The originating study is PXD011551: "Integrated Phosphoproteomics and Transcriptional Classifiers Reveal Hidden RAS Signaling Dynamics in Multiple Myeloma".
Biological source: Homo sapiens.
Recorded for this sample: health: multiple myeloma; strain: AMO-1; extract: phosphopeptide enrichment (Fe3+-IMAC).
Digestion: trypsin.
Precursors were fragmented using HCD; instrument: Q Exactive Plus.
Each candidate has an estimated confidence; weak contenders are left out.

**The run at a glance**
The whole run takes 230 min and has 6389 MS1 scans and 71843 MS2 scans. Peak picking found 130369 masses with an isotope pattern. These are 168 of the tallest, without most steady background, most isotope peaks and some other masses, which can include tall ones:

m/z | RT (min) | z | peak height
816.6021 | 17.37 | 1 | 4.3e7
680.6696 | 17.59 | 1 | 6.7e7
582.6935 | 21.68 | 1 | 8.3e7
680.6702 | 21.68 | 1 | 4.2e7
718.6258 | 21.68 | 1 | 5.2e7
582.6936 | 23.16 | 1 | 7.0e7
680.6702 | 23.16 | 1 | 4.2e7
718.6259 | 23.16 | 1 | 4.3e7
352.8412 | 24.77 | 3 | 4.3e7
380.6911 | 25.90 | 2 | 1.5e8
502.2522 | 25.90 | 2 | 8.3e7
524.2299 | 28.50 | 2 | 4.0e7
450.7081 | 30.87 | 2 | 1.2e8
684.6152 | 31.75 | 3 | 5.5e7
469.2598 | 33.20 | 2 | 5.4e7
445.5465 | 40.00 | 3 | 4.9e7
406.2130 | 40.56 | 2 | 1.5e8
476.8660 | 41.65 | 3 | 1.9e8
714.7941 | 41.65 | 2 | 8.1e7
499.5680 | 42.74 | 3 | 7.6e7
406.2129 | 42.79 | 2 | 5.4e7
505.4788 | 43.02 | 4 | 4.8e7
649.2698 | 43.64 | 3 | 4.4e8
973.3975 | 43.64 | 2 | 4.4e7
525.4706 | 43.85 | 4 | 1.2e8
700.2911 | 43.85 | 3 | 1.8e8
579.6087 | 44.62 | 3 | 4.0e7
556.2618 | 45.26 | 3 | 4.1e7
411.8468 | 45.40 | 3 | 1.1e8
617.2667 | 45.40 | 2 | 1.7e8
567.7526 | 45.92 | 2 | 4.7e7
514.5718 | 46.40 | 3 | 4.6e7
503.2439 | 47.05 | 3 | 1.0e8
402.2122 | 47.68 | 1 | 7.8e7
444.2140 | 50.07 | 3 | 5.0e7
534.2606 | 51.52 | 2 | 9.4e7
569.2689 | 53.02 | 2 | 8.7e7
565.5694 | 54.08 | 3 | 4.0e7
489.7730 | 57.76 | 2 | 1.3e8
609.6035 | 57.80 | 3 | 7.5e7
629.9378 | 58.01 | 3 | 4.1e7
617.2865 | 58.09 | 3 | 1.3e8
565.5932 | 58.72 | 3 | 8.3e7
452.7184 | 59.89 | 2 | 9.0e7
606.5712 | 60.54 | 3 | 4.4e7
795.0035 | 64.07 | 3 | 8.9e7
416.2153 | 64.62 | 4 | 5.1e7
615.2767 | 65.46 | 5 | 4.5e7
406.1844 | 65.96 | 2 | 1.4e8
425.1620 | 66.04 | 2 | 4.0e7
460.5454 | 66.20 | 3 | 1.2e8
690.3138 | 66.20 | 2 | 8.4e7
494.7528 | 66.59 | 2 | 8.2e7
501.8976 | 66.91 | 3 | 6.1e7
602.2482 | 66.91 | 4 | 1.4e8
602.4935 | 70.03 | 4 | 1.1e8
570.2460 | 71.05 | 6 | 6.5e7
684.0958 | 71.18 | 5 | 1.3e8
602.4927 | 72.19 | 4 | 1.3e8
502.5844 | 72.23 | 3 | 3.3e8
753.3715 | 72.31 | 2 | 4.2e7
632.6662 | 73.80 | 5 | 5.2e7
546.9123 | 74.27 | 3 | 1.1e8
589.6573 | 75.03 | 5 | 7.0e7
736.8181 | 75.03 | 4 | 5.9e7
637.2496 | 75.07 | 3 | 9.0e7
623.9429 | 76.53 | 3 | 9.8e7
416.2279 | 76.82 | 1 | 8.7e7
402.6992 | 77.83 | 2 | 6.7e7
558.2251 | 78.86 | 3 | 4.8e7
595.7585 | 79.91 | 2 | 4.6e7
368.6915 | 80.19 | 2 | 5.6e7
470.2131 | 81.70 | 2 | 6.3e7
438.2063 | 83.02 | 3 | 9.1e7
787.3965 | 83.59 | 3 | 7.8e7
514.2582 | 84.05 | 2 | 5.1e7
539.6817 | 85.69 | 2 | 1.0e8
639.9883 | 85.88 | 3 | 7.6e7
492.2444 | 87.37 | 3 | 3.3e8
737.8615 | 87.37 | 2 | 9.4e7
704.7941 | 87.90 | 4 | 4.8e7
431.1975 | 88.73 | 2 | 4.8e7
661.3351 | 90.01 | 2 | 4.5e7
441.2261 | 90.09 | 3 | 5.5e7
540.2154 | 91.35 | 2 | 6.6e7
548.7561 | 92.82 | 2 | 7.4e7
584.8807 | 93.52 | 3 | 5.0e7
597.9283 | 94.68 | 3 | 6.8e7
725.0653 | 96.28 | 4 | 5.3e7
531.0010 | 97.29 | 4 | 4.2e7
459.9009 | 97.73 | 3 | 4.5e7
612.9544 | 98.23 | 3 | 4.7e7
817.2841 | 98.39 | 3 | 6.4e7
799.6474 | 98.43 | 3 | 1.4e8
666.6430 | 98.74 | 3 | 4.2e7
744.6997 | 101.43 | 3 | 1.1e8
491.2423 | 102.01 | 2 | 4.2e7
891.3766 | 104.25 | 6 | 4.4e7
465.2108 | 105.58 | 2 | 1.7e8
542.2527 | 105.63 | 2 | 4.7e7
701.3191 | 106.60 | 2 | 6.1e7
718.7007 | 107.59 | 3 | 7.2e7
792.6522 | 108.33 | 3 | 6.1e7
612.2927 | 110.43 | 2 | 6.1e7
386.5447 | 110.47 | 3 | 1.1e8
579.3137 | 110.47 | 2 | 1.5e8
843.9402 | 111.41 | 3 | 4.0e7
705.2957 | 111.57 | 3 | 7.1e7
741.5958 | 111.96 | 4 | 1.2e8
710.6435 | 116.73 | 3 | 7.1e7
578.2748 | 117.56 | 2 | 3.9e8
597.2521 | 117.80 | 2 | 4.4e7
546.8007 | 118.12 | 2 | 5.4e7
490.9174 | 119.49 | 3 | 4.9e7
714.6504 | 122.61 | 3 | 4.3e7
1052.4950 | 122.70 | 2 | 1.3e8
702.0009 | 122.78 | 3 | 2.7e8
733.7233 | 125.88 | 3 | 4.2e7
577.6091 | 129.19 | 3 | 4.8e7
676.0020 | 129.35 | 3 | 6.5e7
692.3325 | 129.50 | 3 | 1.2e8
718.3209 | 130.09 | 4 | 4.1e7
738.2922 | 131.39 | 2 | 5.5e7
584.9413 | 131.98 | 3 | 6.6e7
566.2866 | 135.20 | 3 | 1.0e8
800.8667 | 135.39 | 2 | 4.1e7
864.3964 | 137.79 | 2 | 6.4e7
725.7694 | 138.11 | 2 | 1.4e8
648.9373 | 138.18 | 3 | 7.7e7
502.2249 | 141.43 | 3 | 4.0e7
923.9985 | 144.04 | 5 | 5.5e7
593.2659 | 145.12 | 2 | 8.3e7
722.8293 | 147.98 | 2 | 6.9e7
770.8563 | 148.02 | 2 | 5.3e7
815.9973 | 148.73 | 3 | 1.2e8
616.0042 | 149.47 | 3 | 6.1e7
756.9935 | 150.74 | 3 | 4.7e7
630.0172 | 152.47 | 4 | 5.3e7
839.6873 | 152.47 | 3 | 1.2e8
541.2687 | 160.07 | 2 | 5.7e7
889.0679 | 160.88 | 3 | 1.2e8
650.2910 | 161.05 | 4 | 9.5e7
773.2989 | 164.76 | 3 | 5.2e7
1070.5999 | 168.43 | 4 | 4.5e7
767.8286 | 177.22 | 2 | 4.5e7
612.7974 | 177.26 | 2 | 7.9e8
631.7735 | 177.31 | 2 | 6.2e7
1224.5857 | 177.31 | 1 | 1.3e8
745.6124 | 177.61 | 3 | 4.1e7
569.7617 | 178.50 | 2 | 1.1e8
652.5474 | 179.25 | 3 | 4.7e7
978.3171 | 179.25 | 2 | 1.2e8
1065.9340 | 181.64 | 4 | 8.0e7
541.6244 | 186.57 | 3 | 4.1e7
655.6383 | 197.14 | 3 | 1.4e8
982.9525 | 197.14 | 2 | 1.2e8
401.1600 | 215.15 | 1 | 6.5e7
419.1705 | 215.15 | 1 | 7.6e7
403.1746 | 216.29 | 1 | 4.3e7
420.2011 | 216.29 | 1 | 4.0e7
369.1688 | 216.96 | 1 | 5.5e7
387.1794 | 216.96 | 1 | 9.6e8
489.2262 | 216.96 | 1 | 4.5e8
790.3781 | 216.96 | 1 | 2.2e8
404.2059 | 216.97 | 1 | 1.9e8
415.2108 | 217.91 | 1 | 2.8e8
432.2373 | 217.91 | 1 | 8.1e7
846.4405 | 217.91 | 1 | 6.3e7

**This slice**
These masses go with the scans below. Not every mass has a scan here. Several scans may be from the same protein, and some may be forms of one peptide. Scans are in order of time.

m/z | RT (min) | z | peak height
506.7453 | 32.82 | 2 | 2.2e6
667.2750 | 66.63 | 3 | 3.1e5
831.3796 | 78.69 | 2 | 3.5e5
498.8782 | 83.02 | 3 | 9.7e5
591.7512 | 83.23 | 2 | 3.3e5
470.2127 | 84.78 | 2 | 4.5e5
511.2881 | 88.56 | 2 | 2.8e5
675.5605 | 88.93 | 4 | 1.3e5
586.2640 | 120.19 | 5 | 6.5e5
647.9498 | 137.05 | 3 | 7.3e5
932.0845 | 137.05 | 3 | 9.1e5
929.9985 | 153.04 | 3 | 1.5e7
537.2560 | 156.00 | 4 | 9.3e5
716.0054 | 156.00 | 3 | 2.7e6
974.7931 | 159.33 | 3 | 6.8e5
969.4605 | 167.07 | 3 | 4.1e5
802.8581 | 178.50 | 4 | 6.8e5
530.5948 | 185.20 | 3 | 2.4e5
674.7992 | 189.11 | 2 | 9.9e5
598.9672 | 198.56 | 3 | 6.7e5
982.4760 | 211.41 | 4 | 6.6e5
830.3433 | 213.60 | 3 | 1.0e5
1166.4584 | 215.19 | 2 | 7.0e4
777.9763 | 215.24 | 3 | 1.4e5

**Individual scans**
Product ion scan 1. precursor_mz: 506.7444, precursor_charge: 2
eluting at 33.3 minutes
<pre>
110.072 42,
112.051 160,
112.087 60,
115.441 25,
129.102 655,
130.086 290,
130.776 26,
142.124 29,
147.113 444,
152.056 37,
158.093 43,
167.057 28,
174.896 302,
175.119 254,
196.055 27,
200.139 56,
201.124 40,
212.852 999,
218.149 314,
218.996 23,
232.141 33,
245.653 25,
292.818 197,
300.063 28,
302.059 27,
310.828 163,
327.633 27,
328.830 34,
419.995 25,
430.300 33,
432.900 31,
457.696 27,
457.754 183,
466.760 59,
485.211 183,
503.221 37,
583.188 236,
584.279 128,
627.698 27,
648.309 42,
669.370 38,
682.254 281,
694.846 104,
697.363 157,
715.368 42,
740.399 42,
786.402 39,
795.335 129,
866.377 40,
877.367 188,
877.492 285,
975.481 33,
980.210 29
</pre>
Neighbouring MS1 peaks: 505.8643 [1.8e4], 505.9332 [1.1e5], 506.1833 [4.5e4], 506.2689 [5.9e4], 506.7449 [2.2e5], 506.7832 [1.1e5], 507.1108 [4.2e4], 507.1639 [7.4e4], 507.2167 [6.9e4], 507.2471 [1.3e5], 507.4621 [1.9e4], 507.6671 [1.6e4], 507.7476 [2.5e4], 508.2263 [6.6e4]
Candidate sequences: {"S(+79.97)RSGDVLAK": "55%", "SRS(+79.97)GDVLAK": "45%"}
Same sequence; the site is what is uncertain.
Protein: Proline-rich protein 5 (PRR5, P85299)
Peak annotations, taking the likeliest candidate: imm. R-NH3 112.087; y1-H2O 129.102; y1-NH3 130.086; y1 147.113; y2-H2O 200.139; y2-NH3 201.124; y2 218.149; y4 430.300; parent-H3PO4++ 457.754; b5-H3PO4 485.211; b5 583.188; b6-H3PO4 584.279; b6 682.254; b7-H3PO4 697.363; b7 795.335; b8 866.377

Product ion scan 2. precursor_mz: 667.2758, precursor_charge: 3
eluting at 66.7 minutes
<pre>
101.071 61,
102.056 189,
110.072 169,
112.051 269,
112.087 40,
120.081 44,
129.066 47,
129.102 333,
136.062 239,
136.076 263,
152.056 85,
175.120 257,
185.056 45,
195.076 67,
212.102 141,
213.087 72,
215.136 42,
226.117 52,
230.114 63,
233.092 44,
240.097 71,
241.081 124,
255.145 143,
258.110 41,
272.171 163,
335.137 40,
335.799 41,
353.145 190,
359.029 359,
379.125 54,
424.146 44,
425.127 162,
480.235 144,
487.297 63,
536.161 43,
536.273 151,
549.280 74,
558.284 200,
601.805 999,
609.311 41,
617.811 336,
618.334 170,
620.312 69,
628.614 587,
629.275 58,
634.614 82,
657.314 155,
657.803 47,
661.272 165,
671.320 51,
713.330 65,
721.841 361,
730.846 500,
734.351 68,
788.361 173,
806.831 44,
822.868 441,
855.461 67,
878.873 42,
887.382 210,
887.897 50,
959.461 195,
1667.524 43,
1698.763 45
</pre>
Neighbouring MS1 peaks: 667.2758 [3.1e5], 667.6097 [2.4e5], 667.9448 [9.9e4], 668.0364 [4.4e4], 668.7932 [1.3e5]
Candidate sequences: {"QES(+79.97)DEESRPQNANYPR": "99%"}
Protein: Transcription intermediary factor 1-alpha (TRIM24, O15164)
Peak annotations: a1 101.071; imm. E 102.056; imm. R-NH3 112.087; imm. Y 136.076; y1 175.120; internal-PQ 226.117; a2 230.114; b2-H2O 240.097; b2-NH3 241.081; y2-NH3 255.145; b2 258.110; y2 272.171; y8++ 480.235; y4 549.280; y9++ 558.284; y10++ 601.805; y5 620.312; parent-H3PO4+++ 634.614; y11-H2O++ 657.314; y11-NH3++ 657.803; parent-H2O+++ 661.272; y12-H2O++ 721.841; y12++ 730.846; y6 734.351; y13++ 788.361; y14-H3PO4++ 822.868; y15-H3PO4++ 887.382; y8 959.461

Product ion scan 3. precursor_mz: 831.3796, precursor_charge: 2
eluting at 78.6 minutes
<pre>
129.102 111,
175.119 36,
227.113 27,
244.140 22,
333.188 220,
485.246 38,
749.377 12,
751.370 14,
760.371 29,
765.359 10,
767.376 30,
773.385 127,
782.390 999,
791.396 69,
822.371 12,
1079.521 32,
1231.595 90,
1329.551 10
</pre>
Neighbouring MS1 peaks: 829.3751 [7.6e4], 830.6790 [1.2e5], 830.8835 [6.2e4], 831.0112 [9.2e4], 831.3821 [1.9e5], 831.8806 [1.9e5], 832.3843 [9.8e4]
Candidate sequences: {"SRTAS(+79.97)GSSVTSLDGTR": "50%", "SRT(+79.97)ASGSSVTSLDGTR": "30%", "something unlisted": "20%"}
Same sequence; the site is what is uncertain.
Protein: Protein NDRG1 (NDRG1, Q92597)
Peak annotations, taking the likeliest candidate: y1 175.119; b2-NH3 227.113; b2 244.140; y3 333.188; b5-H3PO4 485.246; y7 749.377; parent-H3PO4++ 782.390; parent-H2O++ 822.371; y11 1079.521; b13-H3PO4 1231.595

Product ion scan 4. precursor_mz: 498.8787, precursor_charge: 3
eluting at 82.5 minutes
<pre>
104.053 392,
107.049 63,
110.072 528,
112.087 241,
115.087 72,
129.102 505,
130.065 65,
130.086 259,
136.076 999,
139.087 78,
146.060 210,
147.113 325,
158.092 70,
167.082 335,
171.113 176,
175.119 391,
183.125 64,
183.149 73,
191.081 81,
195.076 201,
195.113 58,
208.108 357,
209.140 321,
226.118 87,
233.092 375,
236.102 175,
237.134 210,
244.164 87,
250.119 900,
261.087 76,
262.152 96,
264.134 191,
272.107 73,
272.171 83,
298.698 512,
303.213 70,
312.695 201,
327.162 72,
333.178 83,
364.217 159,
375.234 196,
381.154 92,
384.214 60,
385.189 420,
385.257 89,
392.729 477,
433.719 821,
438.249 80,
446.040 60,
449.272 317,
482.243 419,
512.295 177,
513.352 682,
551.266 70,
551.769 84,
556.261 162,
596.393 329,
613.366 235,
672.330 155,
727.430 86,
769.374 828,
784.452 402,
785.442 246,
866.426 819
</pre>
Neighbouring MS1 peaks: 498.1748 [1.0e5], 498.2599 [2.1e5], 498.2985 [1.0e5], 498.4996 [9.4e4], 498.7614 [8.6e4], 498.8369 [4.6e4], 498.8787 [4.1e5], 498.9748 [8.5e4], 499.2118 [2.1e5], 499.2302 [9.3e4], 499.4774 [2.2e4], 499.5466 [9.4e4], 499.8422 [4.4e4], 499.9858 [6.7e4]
Candidate sequences: {"NYSS(+79.97)PPPC(+57.02)HLSR": "65%", "NYS(+79.97)SPPPC(+57.02)HLSR": "30%"}
Same sequence; the site is what is uncertain.
Protein: Transcriptional repressor NF-X1 (NFX1, Q12986)
Peak annotations, taking the likeliest candidate: imm. H 110.072; imm. R-NH3 112.087; imm. Y 136.076; y1-NH3 158.092; y1 175.119; internal-PP 195.113; a2 250.119; b2-NH3 261.087; y2 262.152; y3 375.234; y6++ 385.189; y7++ 433.719; y8++ 482.243; y4 512.295; y5 672.330; y6 769.374; y7 866.426

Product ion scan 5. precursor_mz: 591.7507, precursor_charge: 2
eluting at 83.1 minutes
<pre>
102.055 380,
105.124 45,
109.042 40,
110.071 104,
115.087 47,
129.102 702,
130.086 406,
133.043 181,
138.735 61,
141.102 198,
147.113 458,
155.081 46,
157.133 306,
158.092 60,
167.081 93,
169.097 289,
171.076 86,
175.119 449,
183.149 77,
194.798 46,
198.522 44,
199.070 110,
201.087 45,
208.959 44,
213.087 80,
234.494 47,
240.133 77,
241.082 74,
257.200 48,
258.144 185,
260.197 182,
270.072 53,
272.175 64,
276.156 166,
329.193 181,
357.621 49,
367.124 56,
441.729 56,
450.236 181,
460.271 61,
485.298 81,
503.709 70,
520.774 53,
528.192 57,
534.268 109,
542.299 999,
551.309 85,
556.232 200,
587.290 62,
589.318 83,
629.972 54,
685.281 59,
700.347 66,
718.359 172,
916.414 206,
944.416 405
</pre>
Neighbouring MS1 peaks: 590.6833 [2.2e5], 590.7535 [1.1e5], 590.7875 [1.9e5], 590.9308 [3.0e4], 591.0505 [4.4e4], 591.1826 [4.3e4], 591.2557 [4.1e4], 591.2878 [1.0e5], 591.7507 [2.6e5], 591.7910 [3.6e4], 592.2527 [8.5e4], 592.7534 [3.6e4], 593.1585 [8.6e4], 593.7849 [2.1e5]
Candidate sequences: {"APS(+79.97)EEEALEK": "99%"}
Protein: Probable ATP-dependent RNA helicase DHX34 (DHX34, Q14147)
Peak annotations: imm. E 102.055; y1-H2O 129.102; y1-NH3 130.086; a2 141.102; y1 147.113; b2 169.097; y2-H2O 258.144; y2 276.156; y4 460.271; y9++ 556.232; y5 589.318; y6-H2O 700.347; y6 718.359

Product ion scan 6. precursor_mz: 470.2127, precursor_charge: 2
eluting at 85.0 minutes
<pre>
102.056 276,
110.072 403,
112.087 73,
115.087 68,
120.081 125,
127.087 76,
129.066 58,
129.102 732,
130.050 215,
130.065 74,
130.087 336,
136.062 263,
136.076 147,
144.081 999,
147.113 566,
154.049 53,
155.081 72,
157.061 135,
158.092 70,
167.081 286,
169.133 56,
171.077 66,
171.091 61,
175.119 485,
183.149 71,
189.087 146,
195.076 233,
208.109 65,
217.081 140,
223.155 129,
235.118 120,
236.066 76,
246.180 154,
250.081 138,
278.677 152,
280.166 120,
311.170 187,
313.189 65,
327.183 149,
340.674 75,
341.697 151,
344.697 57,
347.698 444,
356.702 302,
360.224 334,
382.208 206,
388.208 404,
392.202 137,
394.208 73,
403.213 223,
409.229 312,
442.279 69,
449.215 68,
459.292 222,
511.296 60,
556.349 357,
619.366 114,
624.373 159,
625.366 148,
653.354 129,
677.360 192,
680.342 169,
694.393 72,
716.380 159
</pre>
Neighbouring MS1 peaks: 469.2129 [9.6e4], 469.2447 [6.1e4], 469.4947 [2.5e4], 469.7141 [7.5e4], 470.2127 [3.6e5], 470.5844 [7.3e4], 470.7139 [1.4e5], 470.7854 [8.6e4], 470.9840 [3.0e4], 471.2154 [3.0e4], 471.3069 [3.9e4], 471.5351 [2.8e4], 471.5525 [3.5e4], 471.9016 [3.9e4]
Candidate sequences: {"(+42.01)-SSS(+79.97)PVNVK": "99%"}
Protein: Heterogeneous nuclear ribonucleoprotein U (HNRNPU, Q00839)
Peak annotations: a1 102.056; y1-H2O 129.102; b1 130.050; y1-NH3 130.087; y1 147.113; a2 189.087; b2 217.081; y2 246.180; y5++ 278.677; internal-PVN 311.170; y6-H3PO4++ 313.189; y7-H3PO4++ 356.702; y3 360.224; y4 459.292; y5 556.349; y6-H3PO4 625.366

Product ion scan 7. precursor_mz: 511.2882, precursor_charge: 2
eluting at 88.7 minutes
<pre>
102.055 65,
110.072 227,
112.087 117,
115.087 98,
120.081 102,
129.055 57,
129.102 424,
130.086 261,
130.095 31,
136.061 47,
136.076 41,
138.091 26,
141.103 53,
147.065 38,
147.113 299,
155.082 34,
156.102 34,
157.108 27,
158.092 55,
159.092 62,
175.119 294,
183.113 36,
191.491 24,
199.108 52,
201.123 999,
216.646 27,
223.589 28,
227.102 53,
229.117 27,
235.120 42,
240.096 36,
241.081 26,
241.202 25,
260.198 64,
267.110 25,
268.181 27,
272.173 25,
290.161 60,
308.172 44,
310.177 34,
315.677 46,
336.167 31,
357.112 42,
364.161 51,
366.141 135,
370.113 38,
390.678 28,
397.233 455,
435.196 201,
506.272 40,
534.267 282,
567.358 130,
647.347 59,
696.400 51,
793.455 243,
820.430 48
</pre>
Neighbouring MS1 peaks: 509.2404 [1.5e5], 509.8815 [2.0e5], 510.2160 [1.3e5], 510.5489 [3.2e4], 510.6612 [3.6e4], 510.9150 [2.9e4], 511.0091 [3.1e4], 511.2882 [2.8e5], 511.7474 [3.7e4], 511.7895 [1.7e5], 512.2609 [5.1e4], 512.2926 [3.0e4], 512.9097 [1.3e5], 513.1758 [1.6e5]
Candidate sequences: {"DLPEHAVLK": "80%", "something unlisted": "20%"}
Protein: Heterogeneous nuclear ribonucleoprotein U (HNRNPU, Q00839), if the peptide is right
Peak annotations: imm. E 102.055; imm. H 110.072; y1-H2O 129.102; y1-NH3 130.086; y1 147.113; internal-PE-CO 199.108; a2 201.123; internal-PE 227.102; b2 229.117; y2 260.198; internal-EH 267.110; internal-HAV 308.172; internal-PEH 364.161; y7++ 397.233; internal-PEHA 435.196; internal-PEHAV 534.267; y5 567.358; internal-PEHAVL 647.347; y6 696.400; y7 793.455

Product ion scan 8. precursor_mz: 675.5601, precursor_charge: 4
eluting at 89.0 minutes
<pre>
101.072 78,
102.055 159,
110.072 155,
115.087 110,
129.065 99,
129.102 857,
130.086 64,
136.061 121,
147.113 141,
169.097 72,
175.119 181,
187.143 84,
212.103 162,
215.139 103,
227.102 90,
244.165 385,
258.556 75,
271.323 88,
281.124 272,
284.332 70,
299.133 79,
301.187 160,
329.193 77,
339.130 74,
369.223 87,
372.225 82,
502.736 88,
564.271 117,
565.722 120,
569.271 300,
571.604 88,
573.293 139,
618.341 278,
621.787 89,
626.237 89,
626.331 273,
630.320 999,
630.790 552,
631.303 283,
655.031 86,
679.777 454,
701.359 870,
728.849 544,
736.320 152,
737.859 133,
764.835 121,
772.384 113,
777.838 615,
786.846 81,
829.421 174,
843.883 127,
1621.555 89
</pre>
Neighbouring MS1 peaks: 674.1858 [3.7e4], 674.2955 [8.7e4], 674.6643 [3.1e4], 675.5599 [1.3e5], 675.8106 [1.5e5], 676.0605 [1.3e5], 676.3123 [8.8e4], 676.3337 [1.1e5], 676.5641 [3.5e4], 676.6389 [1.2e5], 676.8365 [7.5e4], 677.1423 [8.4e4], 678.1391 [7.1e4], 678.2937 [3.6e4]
Candidate sequences: {"SRSHTS(+79.97)EGAHLDITPNSGAAGNSAGPK": "75%", "SRS(+79.97)HTSEGAHLDITPNSGAAGNSAGPK": "10%", "S(+79.97)RSHTSEGAHLDITPNSGAAGNSAGPK": "5%", "SRSHT(+79.97)SEGAHLDITPNSGAAGNSAGPK": "5%"}
Same sequence; the site is what is uncertain.
Protein: Protein NDRG1 (NDRG1, Q92597)
Peak annotations, taking the likeliest candidate: internal-GA-CO 101.072; imm. E 102.055; imm. H 110.072; internal-GA 129.065; y1-H2O 129.102; y1-NH3 130.086; y1 147.113; internal-IT-CO 187.143; internal-PN 212.103; internal-IT 215.139; y2 244.165; internal-PNS-H2O 281.124; internal-PNS 299.133; y3 301.187; y4 372.225; y13++ 564.271; b10++ 565.722; b5 569.271; y6 573.293; y7 630.320; b12-H3PO4++ 630.790; b12++ 679.777; y8 701.359; y16++ 728.849; b13++ 736.320; b14-H3PO4++ 737.859; y9 772.384; b14-H2O++ 777.838; b14++ 786.846; y10 829.421

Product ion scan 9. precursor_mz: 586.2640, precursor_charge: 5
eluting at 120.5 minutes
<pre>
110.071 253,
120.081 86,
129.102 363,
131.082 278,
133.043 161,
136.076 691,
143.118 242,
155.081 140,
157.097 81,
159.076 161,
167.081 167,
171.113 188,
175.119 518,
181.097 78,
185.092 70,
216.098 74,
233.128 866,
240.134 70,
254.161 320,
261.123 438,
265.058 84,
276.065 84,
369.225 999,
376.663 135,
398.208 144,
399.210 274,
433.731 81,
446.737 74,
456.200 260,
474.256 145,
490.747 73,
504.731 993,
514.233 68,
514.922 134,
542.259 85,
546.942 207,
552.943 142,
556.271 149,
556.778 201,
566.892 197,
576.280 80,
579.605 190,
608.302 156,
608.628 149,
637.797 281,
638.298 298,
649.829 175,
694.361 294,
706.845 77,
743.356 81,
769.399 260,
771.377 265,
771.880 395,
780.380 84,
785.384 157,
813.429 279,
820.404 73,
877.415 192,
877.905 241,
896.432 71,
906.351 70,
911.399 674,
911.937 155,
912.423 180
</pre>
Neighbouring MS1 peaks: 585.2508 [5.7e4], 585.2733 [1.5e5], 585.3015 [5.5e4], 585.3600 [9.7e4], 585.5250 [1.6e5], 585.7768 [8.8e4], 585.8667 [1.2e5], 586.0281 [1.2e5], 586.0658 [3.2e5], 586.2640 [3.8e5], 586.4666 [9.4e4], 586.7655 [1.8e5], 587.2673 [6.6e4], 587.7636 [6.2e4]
Candidate sequences: {"VASASAGSC(+57.02)DVPS(+79.97)PFNHRPGSHLDSHR selected as M+2": "80%", "something unlisted": "20%"}
Protein: Drebrin (DBN1, Q16643), if the peptide is right
Peak annotations: imm. H 110.071; imm. F 120.081; imm. C(cam) 133.043; a2 143.118; b2 171.113; y1 175.119; internal-SAG 216.098; b3-H2O 240.134; b5-H2O 398.208; y3 399.210; y4 514.233; y14+++ 552.943; y11++ 649.829; y12++ 706.845; y13-H2O++ 771.377; y13-NH3++ 771.880; y13++ 780.380; y14-NH3++ 820.404; b10 906.351; y16-H3PO4++ 911.937; y15++ 912.423

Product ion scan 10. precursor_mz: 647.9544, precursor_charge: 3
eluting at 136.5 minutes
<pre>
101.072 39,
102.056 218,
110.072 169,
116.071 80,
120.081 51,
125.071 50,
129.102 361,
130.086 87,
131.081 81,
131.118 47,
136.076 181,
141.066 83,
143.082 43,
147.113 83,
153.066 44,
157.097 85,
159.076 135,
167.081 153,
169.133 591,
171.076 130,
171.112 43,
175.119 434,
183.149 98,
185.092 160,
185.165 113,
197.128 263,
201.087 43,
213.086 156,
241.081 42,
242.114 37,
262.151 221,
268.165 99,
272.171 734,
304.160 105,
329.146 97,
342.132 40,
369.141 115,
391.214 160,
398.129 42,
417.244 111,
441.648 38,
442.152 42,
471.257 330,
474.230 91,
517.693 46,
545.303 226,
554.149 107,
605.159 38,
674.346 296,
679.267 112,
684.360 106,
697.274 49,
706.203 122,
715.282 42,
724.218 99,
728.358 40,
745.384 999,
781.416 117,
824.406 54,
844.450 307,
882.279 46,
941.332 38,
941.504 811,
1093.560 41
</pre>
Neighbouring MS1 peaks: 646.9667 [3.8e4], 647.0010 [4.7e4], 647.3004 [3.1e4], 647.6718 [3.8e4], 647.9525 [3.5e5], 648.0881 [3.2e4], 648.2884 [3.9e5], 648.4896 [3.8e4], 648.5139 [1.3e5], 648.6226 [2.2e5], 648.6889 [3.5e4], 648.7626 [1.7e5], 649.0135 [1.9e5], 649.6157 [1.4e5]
Candidate sequences: {"S(+79.97)PSDSSTASTPVAEQIER": "45%", "SPS(+79.97)DSSTASTPVAEQIER": "30%", "SPSDS(+79.97)STASTPVAEQIER": "15%"}
Same sequence; the site is what is uncertain.
Protein: Drebrin (DBN1, Q16643)
Peak annotations, taking the likeliest candidate: imm. Q 101.072; imm. E 102.056; internal-AS-CO 131.081; internal-AS-H2O 141.066; internal-PS-CO 157.097; internal-AS 159.076; b2-H3PO4 167.081; internal-PV-CO 169.133; internal-VA 171.112; y1 175.119; internal-PS 185.092; internal-PV 197.128; internal-AE 201.087; internal-PVA 268.165; y2 304.160; internal-AEQ 329.146; b4-H3PO4 369.141; y3 417.244; y8++ 471.257; y4 545.303; b5 554.149; y5 674.346; b8-H3PO4 715.282; b7-H2O 724.218; y6-NH3 728.358; y6 745.384; y7 844.450; b9-H2O 882.279; y8 941.504

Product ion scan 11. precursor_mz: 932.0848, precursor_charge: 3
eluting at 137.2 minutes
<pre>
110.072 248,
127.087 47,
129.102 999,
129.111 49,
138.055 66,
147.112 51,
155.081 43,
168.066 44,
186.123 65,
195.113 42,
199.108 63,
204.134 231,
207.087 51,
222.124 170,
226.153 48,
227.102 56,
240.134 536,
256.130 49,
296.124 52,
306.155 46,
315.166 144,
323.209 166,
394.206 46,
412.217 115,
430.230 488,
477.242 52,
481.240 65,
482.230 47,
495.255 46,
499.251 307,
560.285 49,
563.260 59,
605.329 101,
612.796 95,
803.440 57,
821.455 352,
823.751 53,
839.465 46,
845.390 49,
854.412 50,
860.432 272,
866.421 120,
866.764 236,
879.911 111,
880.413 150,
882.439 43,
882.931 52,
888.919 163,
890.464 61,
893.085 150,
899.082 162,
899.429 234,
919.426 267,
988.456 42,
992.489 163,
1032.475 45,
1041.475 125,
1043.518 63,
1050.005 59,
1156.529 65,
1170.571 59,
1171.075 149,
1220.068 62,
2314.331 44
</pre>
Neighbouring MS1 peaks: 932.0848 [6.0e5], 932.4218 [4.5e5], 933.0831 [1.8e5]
Candidate sequences: no reliable match

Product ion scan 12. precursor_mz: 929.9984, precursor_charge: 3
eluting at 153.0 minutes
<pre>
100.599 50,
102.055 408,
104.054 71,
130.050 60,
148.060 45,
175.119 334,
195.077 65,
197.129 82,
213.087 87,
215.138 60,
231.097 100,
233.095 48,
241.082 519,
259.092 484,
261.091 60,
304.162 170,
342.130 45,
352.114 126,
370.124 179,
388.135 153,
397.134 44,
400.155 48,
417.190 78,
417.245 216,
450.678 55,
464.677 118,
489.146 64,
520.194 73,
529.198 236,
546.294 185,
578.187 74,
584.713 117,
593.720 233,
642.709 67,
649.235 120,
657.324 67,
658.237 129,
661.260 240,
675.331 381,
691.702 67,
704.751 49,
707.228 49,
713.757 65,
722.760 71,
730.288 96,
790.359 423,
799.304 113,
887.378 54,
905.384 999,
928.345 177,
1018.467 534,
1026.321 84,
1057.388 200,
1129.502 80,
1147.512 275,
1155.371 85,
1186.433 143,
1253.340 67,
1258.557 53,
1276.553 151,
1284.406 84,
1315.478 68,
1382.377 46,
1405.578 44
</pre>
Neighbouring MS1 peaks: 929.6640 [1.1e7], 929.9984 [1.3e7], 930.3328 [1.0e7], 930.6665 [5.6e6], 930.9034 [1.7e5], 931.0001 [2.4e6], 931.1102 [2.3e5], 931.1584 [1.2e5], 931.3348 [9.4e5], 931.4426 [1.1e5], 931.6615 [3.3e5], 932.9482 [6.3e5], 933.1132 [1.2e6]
Candidate sequences: {"EEEEEEEGSIMNGS(+79.97)TAEDEEQT(+79.97)R": "20%", "EEEEEEEGSIMNGST(+79.97)AEDEEQT(+79.97)R": "20%", "EEEEEEEGS(+79.97)IMNGSTAEDEEQT(+79.97)R": "15%", "something unlisted": "45%"}
Same sequence; the site is what is uncertain.
Protein: Nexilin (NEXN, Q0ZGT2), if the peptide is right
Peak annotations, taking the likeliest candidate: a1 102.055; imm. M 104.054; y1 175.119; a2 231.097; b2-H2O 241.082; b2 259.092; b3-H2O 370.124; b3 388.135; y8-H2O++ 520.194; y8++ 529.198; y8 1057.388

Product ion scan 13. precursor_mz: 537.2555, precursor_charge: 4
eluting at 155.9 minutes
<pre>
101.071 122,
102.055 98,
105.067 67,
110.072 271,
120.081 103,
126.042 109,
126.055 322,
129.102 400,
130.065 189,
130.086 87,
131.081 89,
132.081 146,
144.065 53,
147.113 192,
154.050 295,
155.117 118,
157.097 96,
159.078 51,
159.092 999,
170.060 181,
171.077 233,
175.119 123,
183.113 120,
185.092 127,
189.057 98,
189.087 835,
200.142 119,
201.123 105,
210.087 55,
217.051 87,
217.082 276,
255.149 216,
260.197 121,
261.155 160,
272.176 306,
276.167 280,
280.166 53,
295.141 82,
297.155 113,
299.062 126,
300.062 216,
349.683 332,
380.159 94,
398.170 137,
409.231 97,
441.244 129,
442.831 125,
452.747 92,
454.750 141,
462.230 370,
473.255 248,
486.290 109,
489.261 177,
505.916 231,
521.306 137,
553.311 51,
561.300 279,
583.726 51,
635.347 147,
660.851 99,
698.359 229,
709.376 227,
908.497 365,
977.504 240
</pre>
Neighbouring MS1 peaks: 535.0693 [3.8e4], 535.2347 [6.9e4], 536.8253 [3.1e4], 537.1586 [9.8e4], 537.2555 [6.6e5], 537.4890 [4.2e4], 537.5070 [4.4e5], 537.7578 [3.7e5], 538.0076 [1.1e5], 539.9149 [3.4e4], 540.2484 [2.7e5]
Candidate sequences: {"SEWLDPSQKS(+79.97)PLHVGETR": "99%"}
Protein: Transcription intermediary factor 1-alpha (TRIM24, O15164)
Peak annotations: imm. Q 101.071; imm. E 102.055; imm. H 110.072; internal-VG-CO 129.102; internal-VG 157.097; imm. W 159.092; y1 175.119; internal-PS 185.092; a2 189.087; b2 217.082; y2 276.167; y6++ 349.683; internal-PSQK 441.244; y8++ 454.750; y4 462.230; y9-H3PO4++ 489.261; y13+++ 505.916; y10-H3PO4++ 553.311; y5 561.300; y12-H3PO4++ 660.851; y6 698.359; y13-H3PO4++ 709.376; y8 908.497

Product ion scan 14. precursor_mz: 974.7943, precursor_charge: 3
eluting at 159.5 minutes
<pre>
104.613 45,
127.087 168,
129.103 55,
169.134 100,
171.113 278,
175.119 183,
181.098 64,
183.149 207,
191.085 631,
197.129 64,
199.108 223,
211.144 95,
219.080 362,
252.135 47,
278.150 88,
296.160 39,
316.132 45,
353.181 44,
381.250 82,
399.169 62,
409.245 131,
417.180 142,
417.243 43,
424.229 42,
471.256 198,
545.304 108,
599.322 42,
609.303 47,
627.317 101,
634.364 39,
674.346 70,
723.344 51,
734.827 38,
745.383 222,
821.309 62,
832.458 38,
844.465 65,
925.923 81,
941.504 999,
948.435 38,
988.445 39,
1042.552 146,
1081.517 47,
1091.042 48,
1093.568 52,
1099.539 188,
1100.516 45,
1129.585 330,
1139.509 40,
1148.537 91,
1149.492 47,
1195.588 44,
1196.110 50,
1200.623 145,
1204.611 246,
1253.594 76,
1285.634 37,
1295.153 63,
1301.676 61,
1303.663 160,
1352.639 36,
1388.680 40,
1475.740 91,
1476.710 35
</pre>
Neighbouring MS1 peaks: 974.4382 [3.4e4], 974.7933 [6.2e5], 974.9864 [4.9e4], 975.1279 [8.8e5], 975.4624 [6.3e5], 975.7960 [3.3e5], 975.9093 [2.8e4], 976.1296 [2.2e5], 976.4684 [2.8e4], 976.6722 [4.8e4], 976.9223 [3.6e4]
Candidate sequences: {"M(+15.99)APTPIPTRS(+79.97)PSDSSTASTPVAEQIER": "70%", "M(+15.99)APTPIPTRSPS(+79.97)DSSTASTPVAEQIER": "15%", "M(+15.99)APTPIPT(+79.97)RSPSDSSTASTPVAEQIER": "10%"}
Same sequence; the site is what is uncertain.
Protein: Drebrin (DBN1, Q16643)
Peak annotations, taking the likeliest candidate: internal-PV-CO 169.134; internal-VA 171.113; y1 175.119; internal-PT-H2O 181.098; internal-PI-CO 183.149; a2 191.085; internal-PV 197.129; internal-PT 199.108; internal-PI 211.144; b2 219.080; b3-CH4SO 252.135; internal-PTP-H2O 278.150; internal-PTP 296.160; b3 316.132; b4-CH4SO 353.181; b4-H2O 399.169; internal-PTPI 409.245; b4 417.180; y3 417.243; y8++ 471.256; y4 545.304; a6 599.322; b6-H2O 609.303; b6 627.317; y5 674.346; y6 745.383; y8 941.504; y9 1042.552; y21-H3PO4++ 1099.539; y10 1129.585; y11 1200.623; y23-H3PO4++ 1204.611; y23++ 1253.594; y12 1301.676; y25-H3PO4++ 1303.663; y25++ 1352.639; y14 1475.740

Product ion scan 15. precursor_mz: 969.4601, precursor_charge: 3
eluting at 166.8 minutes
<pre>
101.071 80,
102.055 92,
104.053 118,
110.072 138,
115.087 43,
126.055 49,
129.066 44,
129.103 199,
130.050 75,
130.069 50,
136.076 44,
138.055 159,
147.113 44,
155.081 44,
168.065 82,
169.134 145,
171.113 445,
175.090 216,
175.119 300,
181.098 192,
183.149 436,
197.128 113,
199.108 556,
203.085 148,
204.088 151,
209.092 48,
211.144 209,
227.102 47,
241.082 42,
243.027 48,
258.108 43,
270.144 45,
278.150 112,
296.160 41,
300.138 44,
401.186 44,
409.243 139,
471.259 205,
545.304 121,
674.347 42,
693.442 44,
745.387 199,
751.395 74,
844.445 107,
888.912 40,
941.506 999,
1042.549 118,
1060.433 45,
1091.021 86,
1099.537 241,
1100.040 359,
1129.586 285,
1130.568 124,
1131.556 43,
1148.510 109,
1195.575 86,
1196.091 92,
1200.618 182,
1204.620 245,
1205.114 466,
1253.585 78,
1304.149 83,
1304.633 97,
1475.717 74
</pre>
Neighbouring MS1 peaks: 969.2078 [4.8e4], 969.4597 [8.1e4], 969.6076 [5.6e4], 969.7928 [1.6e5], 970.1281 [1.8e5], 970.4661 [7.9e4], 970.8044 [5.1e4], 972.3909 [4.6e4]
Candidate sequences: {"MAPTPIPTRS(+79.97)PSDSSTASTPVAEQIER": "60%", "MAPTPIPTRSPS(+79.97)DSSTASTPVAEQIER": "10%", "MAPTPIPTRSPSDS(+79.97)STASTPVAEQIER": "10%", "MAPTPIPT(+79.97)RSPSDSSTASTPVAEQIER": "5%"}
Same sequence; the site is what is uncertain.
Protein: Drebrin (DBN1, Q16643)
Peak annotations, taking the likeliest candidate: imm. Q 101.071; imm. E 102.055; imm. M 104.053; internal-PV-CO 169.134; internal-VA 171.113; a2 175.090; y1 175.119; internal-PT-H2O 181.098; internal-PI-CO 183.149; internal-PV 197.128; internal-PT 199.108; b2 203.085; internal-PI 211.144; internal-EQ 258.108; internal-APT 270.144; internal-PTP-H2O 278.150; internal-PTP 296.160; b3 300.138; b4 401.186; internal-PTPI 409.243; y8++ 471.259; y4 545.304; y5 674.347; y6 745.387; y7 844.445; y8 941.506; y9 1042.549; y21-H3PO4++ 1099.537; y21-H3PO4++ M+1 1100.040; y10 1129.586; y21++ 1148.510; y11 1200.618; y23-H3PO4++ 1204.620; y23-H3PO4++ M+1 1205.114; y23++ 1253.585; y14 1475.717

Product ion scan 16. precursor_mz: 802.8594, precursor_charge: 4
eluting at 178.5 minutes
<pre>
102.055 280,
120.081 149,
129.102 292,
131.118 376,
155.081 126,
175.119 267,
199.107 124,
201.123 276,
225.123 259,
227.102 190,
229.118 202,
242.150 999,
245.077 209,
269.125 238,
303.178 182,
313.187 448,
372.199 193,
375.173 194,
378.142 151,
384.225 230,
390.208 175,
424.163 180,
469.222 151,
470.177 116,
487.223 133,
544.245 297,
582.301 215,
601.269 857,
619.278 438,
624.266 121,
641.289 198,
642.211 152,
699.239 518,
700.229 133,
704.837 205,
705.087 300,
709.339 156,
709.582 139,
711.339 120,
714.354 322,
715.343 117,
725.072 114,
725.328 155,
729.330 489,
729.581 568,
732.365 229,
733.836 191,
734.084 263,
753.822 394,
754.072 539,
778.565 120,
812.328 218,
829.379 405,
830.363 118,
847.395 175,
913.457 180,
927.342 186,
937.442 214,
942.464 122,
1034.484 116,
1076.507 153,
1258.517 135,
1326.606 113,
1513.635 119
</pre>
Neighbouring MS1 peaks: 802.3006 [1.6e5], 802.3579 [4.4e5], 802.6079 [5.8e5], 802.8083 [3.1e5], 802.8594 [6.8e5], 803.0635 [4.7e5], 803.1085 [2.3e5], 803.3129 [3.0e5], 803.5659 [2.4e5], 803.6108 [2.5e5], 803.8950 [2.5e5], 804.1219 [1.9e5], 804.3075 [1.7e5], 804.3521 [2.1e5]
Candidate sequences: {"LQAALDDEEAGGRPAMEPGNGSLDLGGDS(+79.97)AGR selected as M+2": "75%", "LQAALDDEEAGGRPAMEPGN(+0.98)GSLDLGGDS(+79.97)AGR selected as M+1": "15%"}
Either deamidation, or the instrument picked a heavier isotope.
Protein: Heterogeneous nuclear ribonucleoprotein U (HNRNPU, Q00839)
Peak annotations, taking the likeliest candidate: imm. E 102.055; y1 175.119; b2-NH3 225.123; b2 242.150; internal-PGN 269.125; y3 303.178; b3 313.187; y4-H3PO4 372.199; b4 384.225; y4 470.177; y5-H3PO4 487.223; y6-H3PO4 544.245; y7-H3PO4 601.269; y7 699.239; b7-H2O 709.339; y8-H3PO4 714.354; y8 812.328; y9-H3PO4 829.379; y9 927.342; y10-H3PO4 942.464; b13 1326.606

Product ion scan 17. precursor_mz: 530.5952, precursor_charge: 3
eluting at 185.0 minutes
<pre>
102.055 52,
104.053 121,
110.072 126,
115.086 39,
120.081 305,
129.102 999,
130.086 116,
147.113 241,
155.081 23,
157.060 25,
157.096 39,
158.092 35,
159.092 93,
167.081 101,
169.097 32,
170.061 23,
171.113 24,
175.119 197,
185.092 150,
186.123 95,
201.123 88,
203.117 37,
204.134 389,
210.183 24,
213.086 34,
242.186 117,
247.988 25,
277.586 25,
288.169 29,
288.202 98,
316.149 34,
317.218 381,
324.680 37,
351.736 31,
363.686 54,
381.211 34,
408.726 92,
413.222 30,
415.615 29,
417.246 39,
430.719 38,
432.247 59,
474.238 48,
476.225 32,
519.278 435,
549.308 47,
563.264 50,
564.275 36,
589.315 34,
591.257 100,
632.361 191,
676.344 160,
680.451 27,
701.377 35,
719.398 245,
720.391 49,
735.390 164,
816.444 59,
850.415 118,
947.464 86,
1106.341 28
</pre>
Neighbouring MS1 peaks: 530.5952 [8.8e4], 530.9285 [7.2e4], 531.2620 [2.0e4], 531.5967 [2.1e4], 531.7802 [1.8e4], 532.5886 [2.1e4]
Candidate sequences: {"LKFMS(+79.97)SPSLSDLGK": "50%", "LKFMSS(+79.97)PSLSDLGK": "50%"}
Same sequence; the site is what is uncertain.
Protein: Proline-rich protein 5 (PRR5, P85299)
Peak annotations, taking the likeliest candidate: imm. M 104.053; imm. F 120.081; y1-H2O 129.102; y1-NH3 130.086; y1 147.113; internal-SP-CO 157.096; internal-SP-H2O 167.081; internal-LG 171.113; internal-SP 185.092; b3-H2O++ 186.123; internal-SL 201.123; y2 204.134; b2 242.186; internal-LSD 316.149; y3 317.218; y8++ 408.726; b8-H3PO4++ 430.719; y4 432.247; y5 519.278; b5-H3PO4 589.315; y6 632.361; b6-H3PO4 676.344; y7-H2O 701.377; y7 719.398; y8 816.444

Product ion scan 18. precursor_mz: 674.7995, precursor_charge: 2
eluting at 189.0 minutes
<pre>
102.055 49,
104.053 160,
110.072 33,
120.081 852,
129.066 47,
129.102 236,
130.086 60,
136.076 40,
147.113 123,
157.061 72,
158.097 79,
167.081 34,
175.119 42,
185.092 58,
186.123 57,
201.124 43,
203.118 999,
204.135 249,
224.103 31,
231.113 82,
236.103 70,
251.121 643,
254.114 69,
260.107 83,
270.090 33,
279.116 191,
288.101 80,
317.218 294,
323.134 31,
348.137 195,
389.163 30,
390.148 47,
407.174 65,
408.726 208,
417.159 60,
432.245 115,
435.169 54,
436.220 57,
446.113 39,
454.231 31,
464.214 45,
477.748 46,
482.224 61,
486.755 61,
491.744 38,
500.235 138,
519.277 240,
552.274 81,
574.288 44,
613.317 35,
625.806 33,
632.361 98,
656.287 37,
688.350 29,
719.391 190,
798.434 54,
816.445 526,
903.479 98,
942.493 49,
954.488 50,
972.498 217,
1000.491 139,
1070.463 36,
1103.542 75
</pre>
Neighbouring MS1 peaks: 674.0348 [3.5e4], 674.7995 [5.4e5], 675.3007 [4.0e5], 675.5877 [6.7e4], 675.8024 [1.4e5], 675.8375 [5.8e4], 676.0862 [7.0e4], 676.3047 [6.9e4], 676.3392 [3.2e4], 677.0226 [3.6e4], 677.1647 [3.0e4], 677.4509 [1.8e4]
Candidate sequences: {"FMS(+79.97)SPSLSDLGK": "99%"}
Protein: Proline-rich protein 5 (PRR5, P85299)
Peak annotations: imm. M 104.053; imm. F 120.081; y1-H2O 129.102; y1-NH3 130.086; y1 147.113; internal-SP-H2O 167.081; internal-SP 185.092; y2-H2O 186.123; internal-SL 201.124; y2 204.135; a2 251.121; b2 279.116; y3 317.218; b3-H3PO4 348.137; y8++ 408.726; y4 432.245; b4-H3PO4 435.169; b3 446.113; y10-H3PO4++ 486.755; internal-PSLSD 500.235; y5 519.277; y11-H3PO4++ 552.274; internal-PSLSDL 613.317; parent-H3PO4++ 625.806; y6 632.361; y7 719.391; y8-H2O 798.434; y8 816.445; y9 903.479; y10-H3PO4 972.498; y11-H3PO4 1103.542

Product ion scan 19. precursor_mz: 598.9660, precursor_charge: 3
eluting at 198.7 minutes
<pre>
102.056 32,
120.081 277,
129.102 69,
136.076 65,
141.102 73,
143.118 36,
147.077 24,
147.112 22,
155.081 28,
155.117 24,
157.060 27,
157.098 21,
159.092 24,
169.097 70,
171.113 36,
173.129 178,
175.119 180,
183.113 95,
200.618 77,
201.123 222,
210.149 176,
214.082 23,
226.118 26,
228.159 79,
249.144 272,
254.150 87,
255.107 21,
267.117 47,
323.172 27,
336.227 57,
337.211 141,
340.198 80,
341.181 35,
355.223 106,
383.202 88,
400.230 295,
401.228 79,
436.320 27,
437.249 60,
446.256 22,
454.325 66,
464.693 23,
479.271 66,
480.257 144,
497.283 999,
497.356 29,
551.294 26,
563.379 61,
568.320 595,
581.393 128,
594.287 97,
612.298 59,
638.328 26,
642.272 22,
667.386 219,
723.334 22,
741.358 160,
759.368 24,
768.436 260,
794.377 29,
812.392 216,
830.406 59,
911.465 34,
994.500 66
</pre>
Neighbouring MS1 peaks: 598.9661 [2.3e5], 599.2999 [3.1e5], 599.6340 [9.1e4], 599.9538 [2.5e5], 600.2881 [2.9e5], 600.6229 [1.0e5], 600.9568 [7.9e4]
Candidate sequences: {"S(+79.97)SGPTSLFAVTVAPPGAR": "40%", "SS(+79.97)GPTSLFAVTVAPPGAR": "25%", "SSGPTS(+79.97)LFAVTVAPPGAR": "25%", "SSGPT(+79.97)SLFAVTVAPPGAR": "10%"}
Same sequence; the site is what is uncertain.
Protein: Heterogeneous nuclear ribonucleoprotein U (HNRNPU, Q00839)
Peak annotations, taking the likeliest candidate: imm. F 120.081; internal-AP-CO 141.102; internal-AV-CO 143.118; internal-GP 155.081; b2-H3PO4 157.060; internal-AP 169.097; internal-AV 171.113; internal-SL-CO 173.129; y1 175.119; internal-SL-H2O 183.113; y4++ 200.618; internal-SL 201.123; b3-H3PO4 214.082; internal-PGA 226.118; y5++ 249.144; internal-APPG 323.172; y4-NH3 383.202; y4 400.230; y5-NH3 480.257; y5 497.283; y6-NH3 551.294; y6 568.320; b7-H3PO4 612.298; y7 667.386; b8-H3PO4 759.368; y8 768.436; b9-H3PO4 830.406

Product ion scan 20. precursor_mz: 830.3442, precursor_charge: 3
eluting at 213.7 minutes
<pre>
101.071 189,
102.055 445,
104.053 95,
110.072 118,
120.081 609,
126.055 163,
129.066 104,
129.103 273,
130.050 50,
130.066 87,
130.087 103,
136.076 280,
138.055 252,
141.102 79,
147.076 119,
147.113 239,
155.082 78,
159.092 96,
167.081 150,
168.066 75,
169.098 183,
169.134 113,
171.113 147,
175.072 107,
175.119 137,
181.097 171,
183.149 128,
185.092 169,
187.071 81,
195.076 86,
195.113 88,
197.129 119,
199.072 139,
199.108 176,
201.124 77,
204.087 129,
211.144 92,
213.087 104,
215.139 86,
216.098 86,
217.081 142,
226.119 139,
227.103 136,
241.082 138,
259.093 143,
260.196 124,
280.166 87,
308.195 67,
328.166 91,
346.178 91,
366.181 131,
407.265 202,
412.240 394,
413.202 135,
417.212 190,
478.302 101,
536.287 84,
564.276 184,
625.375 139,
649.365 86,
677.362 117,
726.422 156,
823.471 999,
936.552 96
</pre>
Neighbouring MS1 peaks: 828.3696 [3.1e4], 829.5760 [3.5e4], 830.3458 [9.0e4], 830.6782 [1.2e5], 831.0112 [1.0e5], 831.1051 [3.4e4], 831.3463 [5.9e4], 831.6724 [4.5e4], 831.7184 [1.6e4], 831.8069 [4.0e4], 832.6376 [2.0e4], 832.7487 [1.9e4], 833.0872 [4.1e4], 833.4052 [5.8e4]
Candidate sequences: {"SSPS(+79.97)LDSGDSDS(+79.97)EELPTFAFLK": "10%", "SSPS(+79.97)LDS(+79.97)GDSDSEELPTFAFLK": "10%", "SSPSLDS(+79.97)GDSDS(+79.97)EELPTFAFLK": "10%", "SSPS(+79.97)LDSGDS(+79.97)DSEELPTFAFLK": "10%", "something unlisted": "60%"}
Same sequence; the site is what is uncertain.
Protein: Structure-specific endonuclease subunit EME1 (EME1, Q96AY2), if the peptide is right
Peak annotations, taking the likeliest candidate: imm. E 102.055; imm. F 120.081; y1-H2O 129.103; y1-NH3 130.087; a2 147.076; y1 147.113; b2 175.072; y2 260.196; internal-PTF-H2O 328.166; internal-PTF 346.178; internal-FAF 366.181; y3 407.265; y7++ 412.240; internal-PTFA 417.212; y4 478.302; y5 625.375; internal-PTFAFL 677.362; y6 726.422; y7 823.471; y8 936.552

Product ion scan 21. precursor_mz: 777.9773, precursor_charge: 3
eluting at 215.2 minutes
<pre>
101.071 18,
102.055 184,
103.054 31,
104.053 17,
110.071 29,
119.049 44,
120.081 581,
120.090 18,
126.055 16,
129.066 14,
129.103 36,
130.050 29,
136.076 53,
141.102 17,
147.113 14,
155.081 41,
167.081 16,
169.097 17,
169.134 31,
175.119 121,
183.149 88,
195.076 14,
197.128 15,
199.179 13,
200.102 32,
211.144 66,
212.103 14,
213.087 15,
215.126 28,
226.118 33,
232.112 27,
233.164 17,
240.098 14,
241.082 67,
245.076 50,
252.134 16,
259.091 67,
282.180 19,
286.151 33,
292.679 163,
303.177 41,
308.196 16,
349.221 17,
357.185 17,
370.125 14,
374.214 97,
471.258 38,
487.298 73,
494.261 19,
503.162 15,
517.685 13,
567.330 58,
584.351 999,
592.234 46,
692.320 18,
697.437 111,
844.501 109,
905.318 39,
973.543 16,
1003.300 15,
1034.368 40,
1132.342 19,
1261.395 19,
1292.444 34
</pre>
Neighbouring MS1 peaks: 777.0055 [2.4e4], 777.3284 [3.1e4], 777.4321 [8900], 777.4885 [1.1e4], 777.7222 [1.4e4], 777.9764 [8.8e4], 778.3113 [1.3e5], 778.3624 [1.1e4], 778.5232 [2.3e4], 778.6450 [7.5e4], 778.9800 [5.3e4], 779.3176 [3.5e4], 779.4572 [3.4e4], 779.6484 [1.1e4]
Candidate sequences: {"LLS(+79.97)S(+79.97)ES(+79.97)EDEEEFIPLAQR": "90%"}
Protein: Structure-specific endonuclease subunit EME1 (EME1, Q96AY2)
Peak annotations: imm. Q 101.071; imm. E 102.055; imm. F 120.081; y1 175.119; internal-IP-CO 183.149; a2 199.179; internal-AQ 200.102; internal-IP 211.144; internal-EE-H2O 241.082; internal-ED 245.076; internal-EE 259.091; internal-PLA 282.180; y2-NH3 286.151; y5++ 292.679; y2 303.177; y6++ 349.221; y3-NH3 357.185; y3 374.214; y4 487.298; internal-EDEE 503.162; y5-NH3 567.330; y5 584.351; b5-H3PO4 592.234; y6 697.437; y7 844.501; y8 973.543; b8-H3PO4 1003.300; b9-H3PO4 1132.342; b10-H3PO4 1261.395

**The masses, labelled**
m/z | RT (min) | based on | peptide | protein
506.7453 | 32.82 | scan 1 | S(+79.97)RSGDVLAK (site uncertain) | PRR5
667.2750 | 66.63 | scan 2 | QES(+79.97)DEESRPQNANYPR | TRIM24
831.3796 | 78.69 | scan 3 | SRTAS(+79.97)GSSVTSLDGTR (site uncertain) | NDRG1
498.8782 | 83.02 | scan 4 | NYSS(+79.97)PPPC(+57.02)HLSR (site uncertain) | NFX1
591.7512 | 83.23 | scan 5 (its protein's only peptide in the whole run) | APS(+79.97)EEEALEK | DHX34 (rests on one peptide)
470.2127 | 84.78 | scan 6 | (+42.01)-SSS(+79.97)PVNVK | HNRNPU
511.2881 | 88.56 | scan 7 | DLPEHAVLK (uncertain) | HNRNPU, if the peptide is right
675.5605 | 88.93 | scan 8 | SRSHTS(+79.97)EGAHLDITPNSGAAGNSAGPK (site uncertain) | NDRG1
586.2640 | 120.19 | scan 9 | VASASAGSC(+57.02)DVPS(+79.97)PFNHRPGSHLDSHR selected as M+2 (uncertain) | DBN1, if the peptide is right
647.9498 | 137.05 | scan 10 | S(+79.97)PSDSSTASTPVAEQIER (site uncertain) | DBN1
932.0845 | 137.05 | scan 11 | not assigned | -
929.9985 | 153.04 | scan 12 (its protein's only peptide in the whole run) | EEEEEEEGSIMNGS(+79.97)TAEDEEQT(+79.97)R (only a guess) | NEXN, if the peptide is right (rests on one peptide)
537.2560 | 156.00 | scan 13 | SEWLDPSQKS(+79.97)PLHVGETR | TRIM24
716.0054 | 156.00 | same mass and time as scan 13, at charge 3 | SEWLDPSQKS(+79.97)PLHVGETR | TRIM24
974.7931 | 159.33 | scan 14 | M(+15.99)APTPIPTRS(+79.97)PSDSSTASTPVAEQIER (site uncertain) | DBN1
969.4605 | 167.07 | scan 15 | MAPTPIPTRS(+79.97)PSDSSTASTPVAEQIER (site uncertain) | DBN1
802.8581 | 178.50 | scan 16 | LQAALDDEEAGGRPAMEPGNGSLDLGGDS(+79.97)AGR selected as M+2 (uncertain) | HNRNPU
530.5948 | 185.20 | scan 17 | LKFMS(+79.97)SPSLSDLGK (site uncertain) | PRR5
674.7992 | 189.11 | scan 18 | FMS(+79.97)SPSLSDLGK | PRR5
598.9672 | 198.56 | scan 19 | S(+79.97)SGPTSLFAVTVAPPGAR (site uncertain) | HNRNPU
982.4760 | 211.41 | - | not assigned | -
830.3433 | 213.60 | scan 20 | SSPS(+79.97)LDSGDSDS(+79.97)EELPTFAFLK (only a guess) | EME1, if the peptide is right
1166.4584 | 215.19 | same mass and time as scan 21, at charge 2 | LLS(+79.97)S(+79.97)ES(+79.97)EDEEEFIPLAQR | EME1
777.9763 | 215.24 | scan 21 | LLS(+79.97)S(+79.97)ES(+79.97)EDEEEFIPLAQR | EME1

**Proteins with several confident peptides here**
- Scans 1, 17 and 18: 3 peptides of Proline-rich protein 5 (PRR5, P85299). These scans cover residues 7-20 and 238-246 of its 388 residues.
- Scans 2 and 13: 2 peptides of Transcription intermediary factor 1-alpha (TRIM24, O15164). These scans cover residues 742-757 and 802-819 of its 1050 residues.
- Scans 3 and 8: 2 peptides of Protein NDRG1 (NDRG1, Q92597). These scans cover residues 326-341 and 362-388 of its 394 residues.
- Scans 6, 16 and 19: 3 peptides of Heterogeneous nuclear ribonucleoprotein U (HNRNPU, Q00839). These scans cover residues 2-9, 38-69 and 187-204 of its 825 residues. Scan 7 may belong here too.
- Scans 10, 14 and 15: 2 peptides of Drebrin (DBN1, Q16643). These scans cover residues 328-354 of its 649 residues. Scan 9 may belong here too.